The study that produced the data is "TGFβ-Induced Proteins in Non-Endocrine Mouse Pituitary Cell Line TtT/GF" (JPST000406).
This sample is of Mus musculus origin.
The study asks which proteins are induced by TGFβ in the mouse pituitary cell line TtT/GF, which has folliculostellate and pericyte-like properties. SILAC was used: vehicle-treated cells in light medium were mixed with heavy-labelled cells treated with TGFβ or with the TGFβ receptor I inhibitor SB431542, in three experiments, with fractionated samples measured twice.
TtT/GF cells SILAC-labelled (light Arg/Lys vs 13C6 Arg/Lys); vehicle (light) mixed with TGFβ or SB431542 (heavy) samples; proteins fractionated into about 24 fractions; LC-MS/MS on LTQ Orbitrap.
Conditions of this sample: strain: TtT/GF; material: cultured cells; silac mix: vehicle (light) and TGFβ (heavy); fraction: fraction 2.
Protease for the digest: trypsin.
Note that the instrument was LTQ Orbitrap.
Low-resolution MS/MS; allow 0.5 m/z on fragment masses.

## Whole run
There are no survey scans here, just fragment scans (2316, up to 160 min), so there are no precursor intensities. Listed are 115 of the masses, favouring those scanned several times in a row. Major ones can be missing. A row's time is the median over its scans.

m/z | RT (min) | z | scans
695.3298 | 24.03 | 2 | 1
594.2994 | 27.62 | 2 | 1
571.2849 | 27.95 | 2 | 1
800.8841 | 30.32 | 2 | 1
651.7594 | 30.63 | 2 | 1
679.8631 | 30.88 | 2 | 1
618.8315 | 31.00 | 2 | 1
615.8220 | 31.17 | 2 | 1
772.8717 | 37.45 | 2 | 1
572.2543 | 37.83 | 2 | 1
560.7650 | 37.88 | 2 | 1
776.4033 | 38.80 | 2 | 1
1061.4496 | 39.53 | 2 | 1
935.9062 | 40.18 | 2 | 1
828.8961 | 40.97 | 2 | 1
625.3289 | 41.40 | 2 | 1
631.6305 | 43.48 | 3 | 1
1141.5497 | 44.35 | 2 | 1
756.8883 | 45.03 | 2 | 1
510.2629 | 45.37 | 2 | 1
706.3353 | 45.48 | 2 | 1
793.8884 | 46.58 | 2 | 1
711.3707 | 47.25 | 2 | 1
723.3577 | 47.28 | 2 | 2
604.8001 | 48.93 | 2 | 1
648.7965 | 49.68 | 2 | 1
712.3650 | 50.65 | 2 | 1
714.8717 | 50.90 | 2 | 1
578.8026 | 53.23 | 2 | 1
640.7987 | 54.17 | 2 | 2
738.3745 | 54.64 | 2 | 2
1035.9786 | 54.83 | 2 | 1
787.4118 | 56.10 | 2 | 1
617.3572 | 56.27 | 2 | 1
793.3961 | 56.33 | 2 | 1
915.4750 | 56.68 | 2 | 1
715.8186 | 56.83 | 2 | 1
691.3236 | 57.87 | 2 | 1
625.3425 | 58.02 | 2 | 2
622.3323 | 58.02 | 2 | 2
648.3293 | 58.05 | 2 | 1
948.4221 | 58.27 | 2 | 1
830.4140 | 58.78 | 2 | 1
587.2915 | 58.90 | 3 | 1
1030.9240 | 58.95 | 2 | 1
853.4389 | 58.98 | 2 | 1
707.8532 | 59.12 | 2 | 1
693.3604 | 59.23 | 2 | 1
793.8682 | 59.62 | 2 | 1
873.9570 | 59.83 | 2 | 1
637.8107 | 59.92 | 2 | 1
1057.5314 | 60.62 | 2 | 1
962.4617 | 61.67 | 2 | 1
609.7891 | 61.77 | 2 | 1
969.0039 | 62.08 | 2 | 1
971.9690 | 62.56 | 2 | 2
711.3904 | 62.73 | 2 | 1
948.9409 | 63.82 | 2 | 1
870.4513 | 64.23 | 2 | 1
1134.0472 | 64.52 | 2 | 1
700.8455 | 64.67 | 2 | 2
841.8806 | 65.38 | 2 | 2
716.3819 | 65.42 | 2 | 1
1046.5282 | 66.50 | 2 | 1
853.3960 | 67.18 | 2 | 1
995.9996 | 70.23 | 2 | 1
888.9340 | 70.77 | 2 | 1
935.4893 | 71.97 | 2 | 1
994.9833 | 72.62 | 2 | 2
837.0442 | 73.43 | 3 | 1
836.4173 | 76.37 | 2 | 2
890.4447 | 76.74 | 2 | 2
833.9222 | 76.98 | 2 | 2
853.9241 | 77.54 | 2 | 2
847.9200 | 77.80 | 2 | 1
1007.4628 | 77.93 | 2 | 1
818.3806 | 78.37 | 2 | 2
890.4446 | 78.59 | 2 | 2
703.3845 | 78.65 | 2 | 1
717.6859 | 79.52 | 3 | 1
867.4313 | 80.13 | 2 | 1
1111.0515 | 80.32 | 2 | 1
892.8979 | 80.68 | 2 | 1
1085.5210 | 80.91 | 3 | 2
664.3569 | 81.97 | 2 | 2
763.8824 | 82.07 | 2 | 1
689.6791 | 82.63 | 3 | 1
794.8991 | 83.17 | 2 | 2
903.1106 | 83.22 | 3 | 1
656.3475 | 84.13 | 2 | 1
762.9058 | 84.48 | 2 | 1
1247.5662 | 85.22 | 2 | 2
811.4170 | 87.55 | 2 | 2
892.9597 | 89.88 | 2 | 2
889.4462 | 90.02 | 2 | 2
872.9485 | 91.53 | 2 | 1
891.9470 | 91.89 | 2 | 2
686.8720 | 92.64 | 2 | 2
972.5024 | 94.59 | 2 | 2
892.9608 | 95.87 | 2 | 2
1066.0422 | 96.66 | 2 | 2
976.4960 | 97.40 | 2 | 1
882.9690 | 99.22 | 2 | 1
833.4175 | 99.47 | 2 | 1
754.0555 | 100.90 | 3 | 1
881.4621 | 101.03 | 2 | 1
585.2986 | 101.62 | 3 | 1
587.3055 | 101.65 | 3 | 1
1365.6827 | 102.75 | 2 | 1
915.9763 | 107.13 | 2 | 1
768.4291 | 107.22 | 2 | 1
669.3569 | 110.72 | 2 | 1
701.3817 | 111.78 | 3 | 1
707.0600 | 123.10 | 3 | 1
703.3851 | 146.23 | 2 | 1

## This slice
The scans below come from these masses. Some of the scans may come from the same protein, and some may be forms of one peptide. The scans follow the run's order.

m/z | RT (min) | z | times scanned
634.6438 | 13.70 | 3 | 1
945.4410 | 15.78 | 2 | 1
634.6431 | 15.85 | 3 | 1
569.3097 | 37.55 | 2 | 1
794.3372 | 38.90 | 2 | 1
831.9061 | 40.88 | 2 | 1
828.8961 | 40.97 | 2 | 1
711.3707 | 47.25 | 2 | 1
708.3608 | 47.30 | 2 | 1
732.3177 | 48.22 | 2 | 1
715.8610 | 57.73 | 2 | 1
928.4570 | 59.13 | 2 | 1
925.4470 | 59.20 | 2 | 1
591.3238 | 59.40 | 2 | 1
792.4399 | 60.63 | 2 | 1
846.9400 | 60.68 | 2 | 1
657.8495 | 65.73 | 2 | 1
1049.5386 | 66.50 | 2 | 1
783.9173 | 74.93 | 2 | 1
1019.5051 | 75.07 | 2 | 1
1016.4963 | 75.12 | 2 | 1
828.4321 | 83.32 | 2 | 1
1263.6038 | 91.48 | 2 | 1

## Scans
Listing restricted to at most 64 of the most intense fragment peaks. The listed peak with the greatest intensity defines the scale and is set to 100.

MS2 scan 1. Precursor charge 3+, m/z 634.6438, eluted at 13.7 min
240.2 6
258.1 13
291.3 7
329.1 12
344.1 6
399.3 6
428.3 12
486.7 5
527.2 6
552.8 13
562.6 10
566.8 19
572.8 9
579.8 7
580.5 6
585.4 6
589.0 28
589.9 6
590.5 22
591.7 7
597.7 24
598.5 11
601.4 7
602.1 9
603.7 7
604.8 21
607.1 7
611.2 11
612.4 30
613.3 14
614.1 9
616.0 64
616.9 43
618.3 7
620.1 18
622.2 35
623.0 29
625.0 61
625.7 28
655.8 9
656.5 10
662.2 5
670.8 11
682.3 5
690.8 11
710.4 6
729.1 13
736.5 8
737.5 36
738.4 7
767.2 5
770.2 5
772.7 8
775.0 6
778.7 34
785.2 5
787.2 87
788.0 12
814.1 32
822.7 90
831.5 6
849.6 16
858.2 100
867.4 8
Matches:
1) DAAAVK(+6.02)PTENNEEESASK(+6.02)	secure
Fragment matches:
258.1: b3
329.1: b4
428.3: b5
527.2: y5
572.8: y16^3
622.2: y11^2
656.5: y6
670.8: y12^2
787.2: y14^2
849.6: y16-H2O^2
858.2: y16^2

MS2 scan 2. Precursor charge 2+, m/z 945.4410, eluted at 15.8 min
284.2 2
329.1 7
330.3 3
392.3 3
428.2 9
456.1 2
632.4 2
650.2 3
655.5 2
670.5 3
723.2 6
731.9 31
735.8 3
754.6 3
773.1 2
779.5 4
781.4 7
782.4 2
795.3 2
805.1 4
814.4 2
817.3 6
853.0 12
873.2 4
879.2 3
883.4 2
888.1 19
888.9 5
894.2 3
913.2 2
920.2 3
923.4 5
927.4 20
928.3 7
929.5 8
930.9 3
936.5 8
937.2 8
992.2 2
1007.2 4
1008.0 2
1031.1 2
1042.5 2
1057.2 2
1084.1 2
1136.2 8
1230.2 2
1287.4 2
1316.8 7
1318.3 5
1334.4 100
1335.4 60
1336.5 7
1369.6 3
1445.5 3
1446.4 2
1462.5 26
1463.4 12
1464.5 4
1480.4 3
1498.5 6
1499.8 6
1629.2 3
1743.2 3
Relative to scan 1, the neutral mass is about 12.04 Da lighter. The peaks in common include scan 1's b4 and b5. Shifted by that mass, divided by the ion's charge: scan 1's y14^2 to 781.4.
Matches:
1) DAAAVKPTENNEEESASK	secure
Fragment matches:
329.1: b4
392.3: y4
428.2: b5
650.2: y6
731.9: y13^2
781.4: y14^2
883.4: b9
888.1: y17^2
936.5: parent-H2O^2
1007.2: y9
1136.2: y10
1334.4: y12
1335.4: y12 13C
1369.6: b13
1445.5: y13-NH3
1446.4: y13-NH3 13C
1462.5: y13
1463.4: y13 13C
1480.4: b14-H2O
1498.5: b14

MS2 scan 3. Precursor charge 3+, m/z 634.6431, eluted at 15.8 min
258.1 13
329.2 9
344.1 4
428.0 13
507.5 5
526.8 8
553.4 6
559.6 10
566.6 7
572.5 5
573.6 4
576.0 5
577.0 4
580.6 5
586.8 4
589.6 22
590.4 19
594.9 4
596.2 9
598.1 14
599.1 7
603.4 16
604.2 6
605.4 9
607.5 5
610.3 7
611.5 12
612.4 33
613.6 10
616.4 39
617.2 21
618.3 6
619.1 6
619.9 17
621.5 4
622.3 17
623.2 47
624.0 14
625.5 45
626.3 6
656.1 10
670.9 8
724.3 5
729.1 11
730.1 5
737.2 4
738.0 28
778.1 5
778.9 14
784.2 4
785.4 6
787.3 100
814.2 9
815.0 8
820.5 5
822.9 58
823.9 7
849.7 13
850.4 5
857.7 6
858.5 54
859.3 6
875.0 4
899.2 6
Same precursor as scan 1, but 2 min later. Shared peaks include scan 1's b3, b5, y6, y11^2, y12^2, y14^2 and y16^2.
Matches:
1) DAAAVK(+6.02)PTENNEEESASK(+6.02)	secure
Fragment matches:
258.1: b3
428.0: b5
559.6: b11^2
622.3: y11^2
656.1: y6
670.9: y12^2
738.0: y13^2
787.3: y14^2
822.9: y15^2
858.5: y16^2
899.2: y8

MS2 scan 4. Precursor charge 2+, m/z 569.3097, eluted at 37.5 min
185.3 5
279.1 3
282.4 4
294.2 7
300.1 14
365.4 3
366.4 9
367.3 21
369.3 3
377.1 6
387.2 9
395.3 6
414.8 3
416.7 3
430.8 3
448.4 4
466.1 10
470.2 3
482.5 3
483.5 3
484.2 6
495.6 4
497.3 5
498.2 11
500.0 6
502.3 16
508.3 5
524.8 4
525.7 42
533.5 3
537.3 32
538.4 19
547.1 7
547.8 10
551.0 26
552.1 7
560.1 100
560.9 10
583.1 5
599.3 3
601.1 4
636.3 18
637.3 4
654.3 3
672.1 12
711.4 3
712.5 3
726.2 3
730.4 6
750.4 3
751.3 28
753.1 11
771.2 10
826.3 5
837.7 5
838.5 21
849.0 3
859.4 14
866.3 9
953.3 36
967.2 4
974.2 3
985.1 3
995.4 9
Matches:
1) SPDSDVAVTLK(+6.02)	secure
Fragment matches:
300.1: b3
367.3: y3
387.2: b4
466.1: y4
484.2: b5-H2O
502.3: b5
525.7: y10^2
537.3: y5
560.1: parent-H2O^2
583.1: b6-H2O
601.1: b6
636.3: y6
637.3: y6 13C
654.3: b7-H2O
672.1: b7
751.3: y7
753.1: b8-H2O
771.2: b8
838.5: y8
953.3: y9

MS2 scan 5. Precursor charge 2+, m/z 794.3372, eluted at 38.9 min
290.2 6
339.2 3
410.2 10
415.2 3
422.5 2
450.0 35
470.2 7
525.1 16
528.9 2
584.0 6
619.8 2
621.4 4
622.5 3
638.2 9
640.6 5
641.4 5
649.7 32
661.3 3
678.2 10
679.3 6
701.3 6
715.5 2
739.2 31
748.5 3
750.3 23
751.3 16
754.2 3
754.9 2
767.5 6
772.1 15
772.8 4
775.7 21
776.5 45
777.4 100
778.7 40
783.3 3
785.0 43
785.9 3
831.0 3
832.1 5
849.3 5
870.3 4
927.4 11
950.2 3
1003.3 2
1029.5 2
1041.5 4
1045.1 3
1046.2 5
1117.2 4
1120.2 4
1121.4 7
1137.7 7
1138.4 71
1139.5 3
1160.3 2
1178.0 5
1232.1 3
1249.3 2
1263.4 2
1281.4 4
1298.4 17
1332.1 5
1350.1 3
Matches:
1) C(+57.02)EC(+57.02)PNGMTLDATGR(+6.02)	secure
Fragment matches:
339.2: y3
410.2: y4
450.0: b3
525.1: y5
528.9: b4-H2O
638.2: y6
649.7: y12^2
701.3: b6-NH3
739.2: y7
785.0: parent-H2O^2
831.0: b7-H2O
832.1: b7-NH3
849.3: b7
870.3: y8
927.4: y9
950.2: b8
1041.5: y10
1046.2: b9-NH3
1121.4: y11-NH3
1138.4: y11
1139.5: y11 13C
1160.3: b10-H2O
1249.3: b11
1298.4: y12

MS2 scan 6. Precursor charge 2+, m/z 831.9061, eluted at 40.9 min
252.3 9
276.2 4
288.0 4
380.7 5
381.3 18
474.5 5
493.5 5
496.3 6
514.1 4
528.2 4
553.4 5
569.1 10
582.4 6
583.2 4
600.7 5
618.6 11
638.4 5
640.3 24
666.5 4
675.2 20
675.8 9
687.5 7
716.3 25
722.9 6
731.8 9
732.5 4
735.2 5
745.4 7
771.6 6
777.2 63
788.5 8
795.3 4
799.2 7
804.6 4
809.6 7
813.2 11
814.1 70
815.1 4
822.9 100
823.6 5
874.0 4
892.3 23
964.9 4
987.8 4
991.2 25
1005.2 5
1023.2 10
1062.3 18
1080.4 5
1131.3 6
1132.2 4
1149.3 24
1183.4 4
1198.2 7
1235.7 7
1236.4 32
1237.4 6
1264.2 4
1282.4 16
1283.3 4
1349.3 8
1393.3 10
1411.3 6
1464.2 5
Matches:
1) EALLSSAVDHGSDEAR(+6.02)	secure
Fragment matches:
252.3: y2
381.3: y3
514.1: b5
618.6: y12^2
640.3: y6
675.2: y13^2
731.8: y14^2
777.2: y7
822.9: parent-H2O^2
892.3: y8
991.2: y9
1023.2: b10
1062.3: y10
1080.4: b11
1131.3: y11-H2O
1132.2: y11-H2O 13C
1149.3: y11
1236.4: y12
1237.4: y12 13C
1282.4: b13
1283.3: b13 13C
1349.3: y13
1393.3: b14-H2O
1411.3: b14

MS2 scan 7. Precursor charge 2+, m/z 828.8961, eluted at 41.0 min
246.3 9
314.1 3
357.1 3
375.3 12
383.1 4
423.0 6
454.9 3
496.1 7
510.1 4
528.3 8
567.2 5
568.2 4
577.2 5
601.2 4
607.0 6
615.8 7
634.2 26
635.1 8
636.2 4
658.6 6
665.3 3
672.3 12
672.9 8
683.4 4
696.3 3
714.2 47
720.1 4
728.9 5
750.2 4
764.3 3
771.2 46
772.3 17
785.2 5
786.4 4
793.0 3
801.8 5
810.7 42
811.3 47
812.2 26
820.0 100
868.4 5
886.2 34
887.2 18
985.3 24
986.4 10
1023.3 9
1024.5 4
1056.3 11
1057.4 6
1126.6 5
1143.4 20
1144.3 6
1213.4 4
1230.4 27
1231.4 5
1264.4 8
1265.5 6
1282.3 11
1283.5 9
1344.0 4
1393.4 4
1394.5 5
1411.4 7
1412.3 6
Against scan 6, this peptide measures about 6.02 Da lighter. Recurring here: scan 6's b10, b13 and b14. Shifted by that mass: scan 6's y6 to 634.2, y7 to 771.2, y8 to 886.2, y9 to 985.3, y10 to 1056.3.
Matches:
1) EALLSSAVDHGSDEAR	secure
Fragment matches:
314.1: b3
357.1: y3-H2O
496.1: b5-H2O
577.2: y5
601.2: b6
615.8: y12^2
634.2: y6
635.1: y6 13C
672.3: b7
764.3: y15^2
771.2: y7
772.3: y7 13C
820.0: parent-H2O^2
886.2: y8
887.2: y8 13C
985.3: y9
986.4: y9 13C
1023.3: b10
1056.3: y10
1057.4: y10 13C
1143.4: y11
1144.3: y11 13C
1213.4: y12-NH3
1230.4: y12
1231.4: y12 13C
1264.4: b13-H2O
1265.5: b13-H2O 13C
1282.3: b13
1283.5: b13 13C
1393.4: b14-H2O
1394.5: b14-NH3
1411.4: b14
1412.3: b14 13C

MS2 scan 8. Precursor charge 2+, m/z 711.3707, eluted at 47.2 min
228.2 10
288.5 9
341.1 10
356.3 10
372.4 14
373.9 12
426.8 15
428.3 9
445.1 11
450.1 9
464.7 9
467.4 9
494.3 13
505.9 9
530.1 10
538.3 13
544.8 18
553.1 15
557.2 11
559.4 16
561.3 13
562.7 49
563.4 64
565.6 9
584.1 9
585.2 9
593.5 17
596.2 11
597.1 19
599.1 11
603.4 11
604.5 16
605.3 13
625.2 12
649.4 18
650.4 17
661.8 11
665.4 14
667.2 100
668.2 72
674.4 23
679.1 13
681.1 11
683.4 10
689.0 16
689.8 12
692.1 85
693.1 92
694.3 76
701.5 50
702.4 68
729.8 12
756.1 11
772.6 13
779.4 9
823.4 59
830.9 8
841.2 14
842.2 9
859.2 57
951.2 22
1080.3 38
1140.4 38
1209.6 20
Matches:
1) VIEEQMEPALEK(+6.02)	secure
Fragment matches:
563.4: y5
599.1: b5
661.8: y11^2
692.1: y6
702.4: parent-H2O^2
823.4: y7
841.2: b7-H2O
842.2: b7-H2O 13C
859.2: b7
951.2: y8
1080.3: y9
1140.4: b10
1209.6: y10

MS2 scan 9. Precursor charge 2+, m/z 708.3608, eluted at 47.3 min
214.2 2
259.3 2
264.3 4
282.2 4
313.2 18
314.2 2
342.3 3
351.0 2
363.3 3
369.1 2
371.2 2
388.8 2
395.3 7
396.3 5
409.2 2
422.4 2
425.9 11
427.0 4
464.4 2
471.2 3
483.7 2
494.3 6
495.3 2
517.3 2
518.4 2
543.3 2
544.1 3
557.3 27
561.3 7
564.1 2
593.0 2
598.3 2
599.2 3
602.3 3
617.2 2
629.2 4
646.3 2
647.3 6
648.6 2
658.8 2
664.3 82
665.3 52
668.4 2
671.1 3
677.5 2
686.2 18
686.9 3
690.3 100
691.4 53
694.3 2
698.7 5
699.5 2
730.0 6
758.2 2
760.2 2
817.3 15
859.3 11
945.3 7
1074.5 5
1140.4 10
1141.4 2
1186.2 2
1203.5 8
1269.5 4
Against scan 8, the neutral mass is about 6.02 Da lighter. Shared peaks include scan 8's b5, b7 and b10. Moved by the same mass: that scan's y5 to 557.3, y6 to 686.2, y7 to 817.3, y8 to 945.3, y9 to 1074.5.
Matches:
1) VIEEQMEPALEK	secure
Fragment matches:
371.2: y3-H2O
409.2: y7^2
471.2: b4
557.3: y5
599.2: b5
602.3: y10^2
658.8: y11^2
686.2: y6
817.3: y7
859.3: b7
945.3: y8
1074.5: y9
1140.4: b10
1141.4: b10 13C
1203.5: y10
1269.5: b11

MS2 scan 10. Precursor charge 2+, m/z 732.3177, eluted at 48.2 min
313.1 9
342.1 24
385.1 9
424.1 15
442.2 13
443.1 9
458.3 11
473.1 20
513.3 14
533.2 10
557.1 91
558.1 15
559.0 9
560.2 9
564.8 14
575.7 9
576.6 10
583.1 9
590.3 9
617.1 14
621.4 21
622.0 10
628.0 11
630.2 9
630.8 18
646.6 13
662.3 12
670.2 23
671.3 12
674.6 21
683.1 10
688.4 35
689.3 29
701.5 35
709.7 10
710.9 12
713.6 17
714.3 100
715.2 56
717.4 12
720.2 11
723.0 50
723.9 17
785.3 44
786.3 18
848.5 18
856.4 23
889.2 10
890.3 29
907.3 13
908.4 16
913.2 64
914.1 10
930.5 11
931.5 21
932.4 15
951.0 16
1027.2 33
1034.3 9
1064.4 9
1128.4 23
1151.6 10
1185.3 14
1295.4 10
Matches:
1) GFMTNGADIDEC(+57.02)K(+6.02)	secure
Fragment matches:
313.1: y2
424.1: y3-H2O
442.2: y3
533.2: b5-H2O
557.1: y4
558.1: y4 13C
564.8: y10^2
630.2: y11^2
670.2: y5
671.3: y5 13C
723.0: parent-H2O^2
785.3: y6
786.3: y6 13C
856.4: y7
889.2: b9-H2O
890.3: b9-NH3
907.3: b9
913.2: y8
914.1: y8 13C
1027.2: y9
1128.4: y10

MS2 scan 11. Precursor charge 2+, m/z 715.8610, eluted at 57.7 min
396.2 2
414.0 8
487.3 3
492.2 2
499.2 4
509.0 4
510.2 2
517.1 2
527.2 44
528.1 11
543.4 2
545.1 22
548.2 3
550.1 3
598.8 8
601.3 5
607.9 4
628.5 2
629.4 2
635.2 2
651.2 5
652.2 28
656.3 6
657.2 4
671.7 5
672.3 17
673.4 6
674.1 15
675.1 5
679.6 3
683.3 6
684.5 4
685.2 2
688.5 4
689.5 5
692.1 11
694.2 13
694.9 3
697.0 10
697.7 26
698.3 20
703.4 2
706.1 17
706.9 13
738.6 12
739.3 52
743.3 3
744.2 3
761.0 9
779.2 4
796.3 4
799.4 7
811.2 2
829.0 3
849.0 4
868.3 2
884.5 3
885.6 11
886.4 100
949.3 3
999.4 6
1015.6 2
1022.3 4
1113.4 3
Matches:
1) ESTNIFSPSDSLK(+6.02)	secure
Fragment matches:
414.0: b4-H2O
517.1: a5
527.2: b5-H2O
545.1: b5
635.2: y6-NH3
652.2: y6
674.1: b6-H2O
739.3: y7
779.2: b7
868.3: y8-H2O
886.4: y8
999.4: y9
1113.4: y10

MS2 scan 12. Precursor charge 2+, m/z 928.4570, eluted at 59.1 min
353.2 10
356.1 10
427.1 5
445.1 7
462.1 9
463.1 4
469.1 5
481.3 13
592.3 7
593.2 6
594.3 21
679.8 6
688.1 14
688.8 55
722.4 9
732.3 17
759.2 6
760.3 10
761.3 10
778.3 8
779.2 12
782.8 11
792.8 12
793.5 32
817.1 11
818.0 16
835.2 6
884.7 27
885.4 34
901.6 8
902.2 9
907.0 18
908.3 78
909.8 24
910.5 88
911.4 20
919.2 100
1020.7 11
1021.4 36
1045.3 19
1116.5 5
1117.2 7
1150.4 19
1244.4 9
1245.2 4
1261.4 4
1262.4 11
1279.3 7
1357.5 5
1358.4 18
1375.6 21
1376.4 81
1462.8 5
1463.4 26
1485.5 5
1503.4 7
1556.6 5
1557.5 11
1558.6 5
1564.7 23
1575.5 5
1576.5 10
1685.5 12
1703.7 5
Matches:
1) QYTSPEEIDAQLQAEK(+6.02)	secure
Fragment matches:
353.2: y3
462.1: b4-H2O
481.3: y4
594.3: y5
679.8: y12-H2O^2
688.1: b6-H2O
688.8: y12^2
722.4: y6
732.3: y13^2
782.8: y14^2
793.5: y7
817.1: b7-H2O
818.0: b7-NH3
835.2: b7
908.3: y8
919.2: parent-H2O^2
1021.4: y9
1045.3: b9-H2O
1116.5: b10-H2O
1117.2: b10-NH3
1150.4: y10
1244.4: b11-H2O
1245.2: b11-H2O 13C
1261.4: y11-H2O
1262.4: b11
1357.5: b12-H2O
1375.6: b12
1376.4: y12
1463.4: y13
1485.5: b13-H2O
1503.4: b13
1556.6: b14-H2O
1557.5: b14-NH3
1558.6: b14-NH3 13C
1564.7: y14
1685.5: b15-H2O
1703.7: b15

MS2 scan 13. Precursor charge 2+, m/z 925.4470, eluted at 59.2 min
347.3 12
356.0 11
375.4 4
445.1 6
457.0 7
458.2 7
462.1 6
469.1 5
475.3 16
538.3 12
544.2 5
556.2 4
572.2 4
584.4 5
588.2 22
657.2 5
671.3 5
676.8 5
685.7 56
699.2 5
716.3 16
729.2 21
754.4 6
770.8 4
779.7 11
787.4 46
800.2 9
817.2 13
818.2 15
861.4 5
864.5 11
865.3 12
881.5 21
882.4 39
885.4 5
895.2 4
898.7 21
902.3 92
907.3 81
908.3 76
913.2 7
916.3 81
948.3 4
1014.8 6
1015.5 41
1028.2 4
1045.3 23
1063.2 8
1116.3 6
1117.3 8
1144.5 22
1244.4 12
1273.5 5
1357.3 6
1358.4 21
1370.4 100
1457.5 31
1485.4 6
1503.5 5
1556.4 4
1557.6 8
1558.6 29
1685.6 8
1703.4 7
Relative to scan 12, this peptide measures about 6.02 Da lighter. The peaks in common include that scan's b13. Shifted by that mass: scan 12's y3 to 347.3, y4 to 475.3, y5 to 588.2, y6 to 716.3, y7 to 787.4.
Matches:
1) QYTSPEEIDAQLQAEK	secure
Fragment matches:
347.3: y3
462.1: b4-H2O
475.3: y4
588.2: y5
676.8: y12-H2O^2
685.7: y12^2
699.2: y6-NH3
716.3: y6
729.2: y13^2
770.8: y14-H2O^2
779.7: y14^2
787.4: y7
817.2: b7-H2O
818.2: b7-NH3
861.4: y15^2
885.4: y8-NH3
902.3: y8
916.3: parent-H2O^2
948.3: b8
1015.5: y9
1045.3: b9-H2O
1063.2: b9
1116.3: b10-H2O
1117.3: b10-NH3
1144.5: y10
1244.4: b11-H2O
1273.5: y11
1358.4: b12-NH3
1370.4: y12
1457.5: y13
1503.5: b13
1557.6: b14-NH3
1558.6: y14
1685.6: b15-H2O

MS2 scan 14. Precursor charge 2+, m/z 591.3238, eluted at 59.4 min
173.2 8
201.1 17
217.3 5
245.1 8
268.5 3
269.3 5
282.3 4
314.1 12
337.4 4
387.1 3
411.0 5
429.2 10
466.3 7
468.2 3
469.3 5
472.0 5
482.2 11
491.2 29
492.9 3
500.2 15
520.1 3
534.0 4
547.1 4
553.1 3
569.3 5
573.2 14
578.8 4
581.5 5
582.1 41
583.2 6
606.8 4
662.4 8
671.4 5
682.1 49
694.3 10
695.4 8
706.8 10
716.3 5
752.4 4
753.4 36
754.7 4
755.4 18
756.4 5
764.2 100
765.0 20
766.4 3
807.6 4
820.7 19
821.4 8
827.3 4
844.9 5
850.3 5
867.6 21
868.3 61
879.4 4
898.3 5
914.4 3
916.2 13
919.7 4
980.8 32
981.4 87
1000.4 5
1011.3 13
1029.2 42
Matches:
1) SLLDASEEAIK(+6.02)	secure
Fragment matches:
173.2: a2
201.1: b2
314.1: b3
429.2: b4
466.3: y4
482.2: b5-H2O
491.2: y9^2
500.2: b5
569.3: b6-H2O
582.1: parent-H2O^2
682.1: y6
716.3: b7
753.4: y7
827.3: b8-H2O
850.3: y8-H2O
868.3: y8
898.3: b9-H2O
981.4: y9

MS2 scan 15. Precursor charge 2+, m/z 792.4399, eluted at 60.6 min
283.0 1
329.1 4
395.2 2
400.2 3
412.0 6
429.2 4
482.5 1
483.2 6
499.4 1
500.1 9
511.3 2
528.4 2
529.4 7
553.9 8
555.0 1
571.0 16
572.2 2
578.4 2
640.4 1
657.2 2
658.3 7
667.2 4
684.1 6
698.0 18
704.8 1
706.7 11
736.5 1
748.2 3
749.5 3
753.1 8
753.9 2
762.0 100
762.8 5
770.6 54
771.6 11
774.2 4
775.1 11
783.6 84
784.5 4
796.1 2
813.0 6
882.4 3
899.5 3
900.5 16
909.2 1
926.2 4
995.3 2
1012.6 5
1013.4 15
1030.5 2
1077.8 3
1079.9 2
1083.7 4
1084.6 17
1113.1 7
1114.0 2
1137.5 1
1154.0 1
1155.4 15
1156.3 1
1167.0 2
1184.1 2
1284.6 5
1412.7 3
Matches:
1) SIEELDNVLASIFK(+6.02)	uncertain
Fragment matches:
483.2: y4-NH3
500.1: y4
571.0: y5
882.4: b8-H2O
900.5: b8
1012.6: y9
1013.4: b9
1084.6: b10
1284.6: b12

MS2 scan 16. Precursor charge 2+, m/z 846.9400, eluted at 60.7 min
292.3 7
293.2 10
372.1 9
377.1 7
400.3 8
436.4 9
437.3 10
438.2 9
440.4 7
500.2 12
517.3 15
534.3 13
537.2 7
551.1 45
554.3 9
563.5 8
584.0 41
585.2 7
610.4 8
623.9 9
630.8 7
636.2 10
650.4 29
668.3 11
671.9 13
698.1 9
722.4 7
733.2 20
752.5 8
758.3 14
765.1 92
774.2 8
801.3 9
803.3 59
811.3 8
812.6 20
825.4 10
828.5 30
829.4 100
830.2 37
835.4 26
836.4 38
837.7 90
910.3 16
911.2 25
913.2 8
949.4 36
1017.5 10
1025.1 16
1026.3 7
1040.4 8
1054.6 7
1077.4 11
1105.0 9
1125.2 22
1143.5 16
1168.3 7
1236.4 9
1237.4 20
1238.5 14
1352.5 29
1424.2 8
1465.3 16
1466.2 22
Matches:
1) QVIDC(+57.02)QLADVNNLGK(+6.02)	secure
Fragment matches:
437.3: y4
551.1: y5
650.4: y6
733.2: y13^2
765.1: y7
836.4: y8
837.7: parent-H2O^2
910.3: b8-H2O
911.2: b8-NH3
949.4: y9
1077.4: y10
1237.4: y11
1352.5: y12 or b12-H2O

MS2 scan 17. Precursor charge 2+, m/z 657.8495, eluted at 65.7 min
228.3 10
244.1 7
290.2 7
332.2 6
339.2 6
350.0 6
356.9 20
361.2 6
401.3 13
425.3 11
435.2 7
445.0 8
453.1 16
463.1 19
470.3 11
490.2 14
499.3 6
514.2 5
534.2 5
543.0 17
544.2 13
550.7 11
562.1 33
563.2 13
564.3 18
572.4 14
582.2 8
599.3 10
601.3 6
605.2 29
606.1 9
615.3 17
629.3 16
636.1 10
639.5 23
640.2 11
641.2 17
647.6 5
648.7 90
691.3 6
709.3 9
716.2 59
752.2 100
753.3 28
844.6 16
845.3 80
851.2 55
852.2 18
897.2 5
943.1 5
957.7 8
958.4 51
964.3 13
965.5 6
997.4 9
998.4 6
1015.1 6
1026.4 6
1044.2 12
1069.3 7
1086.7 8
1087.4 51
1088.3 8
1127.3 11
Matches:
1) LNELESDLTFK(+6.02)	secure
Fragment matches:
339.2: b3-H2O
356.9: b3
453.1: b4-NH3
514.2: y4
582.2: b5-NH3
601.3: y10^2
629.3: y5
648.7: parent-H2O^2
716.2: y6
845.3: y7
897.2: b8-NH3
958.4: y8
997.4: b9-H2O
1087.4: y9
1088.3: y9 13C

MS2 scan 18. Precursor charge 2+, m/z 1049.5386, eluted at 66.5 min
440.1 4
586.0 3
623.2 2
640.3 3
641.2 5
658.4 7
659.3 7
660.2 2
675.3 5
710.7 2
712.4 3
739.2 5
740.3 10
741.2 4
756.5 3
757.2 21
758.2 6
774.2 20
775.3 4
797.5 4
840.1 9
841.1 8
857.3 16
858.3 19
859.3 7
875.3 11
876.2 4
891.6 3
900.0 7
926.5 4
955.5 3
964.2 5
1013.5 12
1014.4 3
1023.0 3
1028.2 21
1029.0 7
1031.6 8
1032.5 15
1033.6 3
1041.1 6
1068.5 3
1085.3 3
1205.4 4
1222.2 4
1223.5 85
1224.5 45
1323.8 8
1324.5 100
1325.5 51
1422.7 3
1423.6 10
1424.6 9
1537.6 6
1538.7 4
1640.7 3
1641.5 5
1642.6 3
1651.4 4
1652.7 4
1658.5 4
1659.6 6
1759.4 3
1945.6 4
Matches:
1) VAEFNNVTPLSEEEVTSVK(+6.02)	secure
Fragment matches:
440.1: y4
712.4: y13^2
757.2: b7-NH3
758.2: b7-NH3 13C
774.2: b7
775.3: b7 13C
857.3: b8-H2O
858.3: b8-NH3
859.3: b8-NH3 13C
875.3: b8
876.2: b8 13C
900.0: y16^2
1013.5: y9
1014.4: y9 13C
1068.5: b10-NH3
1085.3: b10
1205.4: y11-H2O
1223.5: y11
1224.5: y11 13C
1324.5: y12
1325.5: y12 13C
1423.6: y13
1424.6: y13 13C
1537.6: y14
1538.7: y14 13C
1640.7: b15-H2O
1641.5: b15-NH3
1642.6: b15-NH3 13C

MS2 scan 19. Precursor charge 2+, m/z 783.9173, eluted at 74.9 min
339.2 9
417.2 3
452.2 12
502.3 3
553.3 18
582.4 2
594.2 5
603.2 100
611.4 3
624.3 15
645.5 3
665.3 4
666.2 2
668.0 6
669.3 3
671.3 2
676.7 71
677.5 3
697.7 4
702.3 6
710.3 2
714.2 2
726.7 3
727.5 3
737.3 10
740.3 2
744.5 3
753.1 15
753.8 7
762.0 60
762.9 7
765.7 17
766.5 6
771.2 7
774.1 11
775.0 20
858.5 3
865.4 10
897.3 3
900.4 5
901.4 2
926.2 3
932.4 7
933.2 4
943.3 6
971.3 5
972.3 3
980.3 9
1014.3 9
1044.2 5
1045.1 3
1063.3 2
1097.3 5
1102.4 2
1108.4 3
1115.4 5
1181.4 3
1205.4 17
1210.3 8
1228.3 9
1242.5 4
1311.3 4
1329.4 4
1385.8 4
Matches:
1) VDFPQDQLATLTGR(+6.02)	secure
Fragment matches:
339.2: y3
452.2: y4
553.3: y5
603.2: y11^2
624.3: y6
676.7: y12^2
702.3: b6
737.3: y7
775.0: parent-H2O^2
865.4: y8
926.2: b8-NH3
943.3: b8
980.3: y9
1014.3: b9
1097.3: b10-H2O
1108.4: y10
1115.4: b10
1205.4: y11
1228.3: b11
1329.4: b12

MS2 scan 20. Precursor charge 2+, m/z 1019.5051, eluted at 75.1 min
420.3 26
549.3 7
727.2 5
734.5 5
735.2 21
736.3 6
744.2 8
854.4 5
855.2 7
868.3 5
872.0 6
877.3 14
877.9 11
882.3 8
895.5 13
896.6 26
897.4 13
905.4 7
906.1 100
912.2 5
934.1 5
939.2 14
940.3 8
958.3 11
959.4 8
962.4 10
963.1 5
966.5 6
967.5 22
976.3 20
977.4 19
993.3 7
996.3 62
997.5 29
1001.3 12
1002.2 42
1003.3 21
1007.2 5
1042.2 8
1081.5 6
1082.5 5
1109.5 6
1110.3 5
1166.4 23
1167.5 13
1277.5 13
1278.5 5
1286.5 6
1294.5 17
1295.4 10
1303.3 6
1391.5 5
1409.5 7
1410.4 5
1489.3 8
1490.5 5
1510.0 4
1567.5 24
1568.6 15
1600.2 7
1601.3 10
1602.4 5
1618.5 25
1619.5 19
Matches:
1) NIGWGTDQGIGGFGEEPGIK(+6.02)	secure
Fragment matches:
420.3: y4
549.3: y5
727.2: b7-NH3
735.2: y7
736.3: y7 13C
744.2: b7
855.2: b8-NH3
868.3: y17-H2O^2
877.3: y17^2
882.3: y8
906.1: y18^2
912.2: b9-NH3
939.2: y9
940.3: y9 13C
962.4: y19^2
996.3: y10
997.5: y10 13C
1042.2: b10
1109.5: y11
1110.3: y11 13C
1166.4: y12
1167.5: y12 13C
1277.5: y13-NH3
1278.5: y13-NH3 13C
1286.5: b13-NH3
1294.5: y13
1295.4: y13 13C
1303.3: b13
1391.5: y14-H2O
1409.5: y14
1410.4: y14 13C
1489.3: b15
1490.5: b15 13C
1567.5: y16
1568.6: y16 13C
1618.5: b16
1619.5: b16 13C

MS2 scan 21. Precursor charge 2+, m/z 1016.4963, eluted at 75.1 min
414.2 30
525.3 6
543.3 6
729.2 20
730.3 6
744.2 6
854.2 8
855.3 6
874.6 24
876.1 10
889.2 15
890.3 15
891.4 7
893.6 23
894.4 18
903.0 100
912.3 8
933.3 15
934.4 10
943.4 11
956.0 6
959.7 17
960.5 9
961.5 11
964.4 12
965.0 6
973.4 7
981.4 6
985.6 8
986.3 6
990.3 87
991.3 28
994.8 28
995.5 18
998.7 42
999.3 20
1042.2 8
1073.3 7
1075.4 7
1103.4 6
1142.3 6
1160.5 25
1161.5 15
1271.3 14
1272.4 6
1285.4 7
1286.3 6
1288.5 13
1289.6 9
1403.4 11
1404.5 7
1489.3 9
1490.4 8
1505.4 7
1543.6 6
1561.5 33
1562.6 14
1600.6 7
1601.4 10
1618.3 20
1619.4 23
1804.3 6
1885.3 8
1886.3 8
Relative to scan 20, the neutral mass is about 6.02 Da lighter. Shared peaks include scan 20's b7, b10, b15 and b16. Shifted by that mass: scan 20's y4 to 414.2, y7 to 729.2, y8 to 876.1, y9 to 933.3, y10 to 990.3.
Matches:
1) NIGWGTDQGIGGFGEEPGIK	secure
Fragment matches:
414.2: y4
525.3: y5-H2O
729.2: y7
730.3: y7 13C
744.2: b7
854.2: b8-H2O
874.6: y17^2
876.1: y8
903.0: y18^2
912.3: b9-NH3
933.3: y9
934.4: y9 13C
959.7: y19^2
973.4: y10-NH3
990.3: y10
991.3: y10 13C
1042.2: b10
1103.4: y11
1142.3: y12-H2O
1160.5: y12
1161.5: y12 13C
1271.3: y13-NH3
1272.4: y13-NH3 13C
1285.4: b13-H2O
1288.5: y13
1289.6: y13 13C
1403.4: y14
1404.5: y14 13C
1489.3: b15
1490.4: b15 13C
1543.6: y16-H2O
1561.5: y16
1562.6: y16 13C
1600.6: b16-H2O
1601.4: b16-NH3
1618.3: b16
1619.4: b16 13C

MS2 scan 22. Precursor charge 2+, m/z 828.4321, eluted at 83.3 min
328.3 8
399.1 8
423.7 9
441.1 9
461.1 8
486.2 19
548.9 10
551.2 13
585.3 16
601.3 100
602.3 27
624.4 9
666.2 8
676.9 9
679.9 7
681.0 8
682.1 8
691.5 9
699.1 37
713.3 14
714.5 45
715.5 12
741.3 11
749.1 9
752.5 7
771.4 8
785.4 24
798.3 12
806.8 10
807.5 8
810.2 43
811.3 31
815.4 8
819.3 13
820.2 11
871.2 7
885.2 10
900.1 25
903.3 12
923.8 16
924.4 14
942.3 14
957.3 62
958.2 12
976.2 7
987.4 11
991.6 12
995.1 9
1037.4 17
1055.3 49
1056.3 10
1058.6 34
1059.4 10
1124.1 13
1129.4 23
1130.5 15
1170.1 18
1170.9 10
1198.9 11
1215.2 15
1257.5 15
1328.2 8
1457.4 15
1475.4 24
Matches:
1) ADVIQATGDAIC(+57.02)IFR(+6.02)	secure
Fragment matches:
328.3: y2
399.1: b4
441.1: y3
601.3: y4
602.3: y4 13C
699.1: b7
714.5: y5
715.5: y5 13C
785.4: y6
819.3: parent-H2O^2
871.2: b9
900.1: y7
942.3: b10
957.3: y8
958.2: y8 13C
1037.4: b11-H2O
1055.3: b11
1056.3: b11 13C
1058.6: y9
1059.4: y9 13C
1129.4: y10
1130.5: y10 13C
1215.2: b12
1257.5: y11
1457.4: b14-H2O
1475.4: b14

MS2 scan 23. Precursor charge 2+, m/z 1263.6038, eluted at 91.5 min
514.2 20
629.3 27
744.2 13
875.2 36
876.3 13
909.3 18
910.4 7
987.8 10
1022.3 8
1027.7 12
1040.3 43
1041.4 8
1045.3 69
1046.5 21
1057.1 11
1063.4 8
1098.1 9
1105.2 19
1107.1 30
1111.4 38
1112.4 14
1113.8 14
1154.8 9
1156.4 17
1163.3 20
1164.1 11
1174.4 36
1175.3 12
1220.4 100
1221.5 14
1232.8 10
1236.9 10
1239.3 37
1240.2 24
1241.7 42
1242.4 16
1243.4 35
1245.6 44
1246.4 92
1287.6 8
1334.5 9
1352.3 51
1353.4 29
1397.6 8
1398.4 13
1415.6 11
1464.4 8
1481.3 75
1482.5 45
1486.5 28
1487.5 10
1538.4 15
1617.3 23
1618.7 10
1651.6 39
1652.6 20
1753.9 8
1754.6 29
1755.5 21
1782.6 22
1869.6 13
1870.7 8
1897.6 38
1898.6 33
Matches:
1) TVLSANADHMAQIEGLMDDVDFK(+6.02)	secure
Fragment matches:
514.2: y4
629.3: y5 or a7
744.2: y6 or a8
875.2: y7
876.3: y7 13C
909.3: b9
910.4: b9 13C
1022.3: b10-H2O
1027.7: y18^2
1040.3: b10
1041.4: b10 13C
1045.3: y9
1046.5: y9 13C
1063.4: y19^2
1107.1: y20^2
1111.4: b11
1112.4: b11 13C
1113.8: b21^2
1156.4: y10-H2O
1163.3: y21^2
1174.4: y10
1175.3: y10 13C
1239.3: b12
1240.2: b12 13C
1287.6: y11
1334.5: b13-H2O
1352.3: b13
1353.4: b13 13C
1398.4: y12-NH3
1415.6: y12
1464.4: b14-NH3
1481.3: b14
1482.5: b14 13C
1486.5: y13
1487.5: y13 13C
1538.4: b15
1617.3: y14
1651.6: b16
1652.6: b16 13C
1754.6: y15
1755.5: y15 13C
1782.6: b17
1869.6: y16
1870.7: y16 13C
1897.6: b18
1898.6: b18 13C

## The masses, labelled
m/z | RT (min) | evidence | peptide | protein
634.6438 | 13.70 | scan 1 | DAAAVK(+6.02)PTENNEEESASK(+6.02) | Eif5b
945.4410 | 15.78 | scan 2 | DAAAVKPTENNEEESASK | Eif5b
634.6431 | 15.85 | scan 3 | DAAAVK(+6.02)PTENNEEESASK(+6.02) | Eif5b
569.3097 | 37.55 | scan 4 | SPDSDVAVTLK(+6.02) | Eif5b
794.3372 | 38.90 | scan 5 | C(+57.02)EC(+57.02)PNGMTLDATGR(+6.02) | Fbn1
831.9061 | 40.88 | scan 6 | EALLSSAVDHGSDEAR(+6.02) | Cct2
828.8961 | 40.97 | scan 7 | EALLSSAVDHGSDEAR | Cct2
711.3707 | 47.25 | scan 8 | VIEEQMEPALEK(+6.02) | Lrpprc
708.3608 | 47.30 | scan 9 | VIEEQMEPALEK | Lrpprc
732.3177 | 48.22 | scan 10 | GFMTNGADIDEC(+57.02)K(+6.02) | Fbn1
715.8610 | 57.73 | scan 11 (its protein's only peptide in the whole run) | ESTNIFSPSDSLK(+6.02) | Atxn10 (rests on one peptide)
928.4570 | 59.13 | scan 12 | QYTSPEEIDAQLQAEK(+6.02) | Pdap1
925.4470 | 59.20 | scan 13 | QYTSPEEIDAQLQAEK | Pdap1
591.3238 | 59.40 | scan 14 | SLLDASEEAIK(+6.02) | Vcl
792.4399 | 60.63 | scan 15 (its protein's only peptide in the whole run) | SIEELDNVLASIFK(+6.02) (uncertain) | Bank1, if the peptide is right (rests on one peptide)
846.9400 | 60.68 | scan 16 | QVIDC(+57.02)QLADVNNLGK(+6.02) | Lap3
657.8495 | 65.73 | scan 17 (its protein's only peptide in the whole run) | LNELESDLTFK(+6.02) | Pdxdc1 (rests on one peptide)
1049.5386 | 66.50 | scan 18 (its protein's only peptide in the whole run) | VAEFNNVTPLSEEEVTSVK(+6.02) | Map4 (rests on one peptide)
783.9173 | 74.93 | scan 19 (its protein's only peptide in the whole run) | VDFPQDQLATLTGR(+6.02) | Mdh2 (rests on one peptide)
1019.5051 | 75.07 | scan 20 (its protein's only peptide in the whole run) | NIGWGTDQGIGGFGEEPGIK(+6.02) | Ier3ip1 (rests on one peptide)
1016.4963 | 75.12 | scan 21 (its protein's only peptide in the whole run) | NIGWGTDQGIGGFGEEPGIK | Ier3ip1 (rests on one peptide)
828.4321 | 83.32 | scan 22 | ADVIQATGDAIC(+57.02)IFR(+6.02) | Ssrp1
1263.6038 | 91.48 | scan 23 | TVLSANADHMAQIEGLMDDVDFK(+6.02) | Hyou1

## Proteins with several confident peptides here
- Scans 1, 2, 3 and 4: 2 peptides of Eukaryotic translation initiation factor 5B (Eif5b, Q05D44). These scans cover residues 77-94 and 763-773 of its 1216 residues.
- Scans 5 and 10: 2 peptides of Fibrillin-1 (Fbn1, Q61554). These scans cover residues 937-950 and 2397-2409 of its 2873 residues.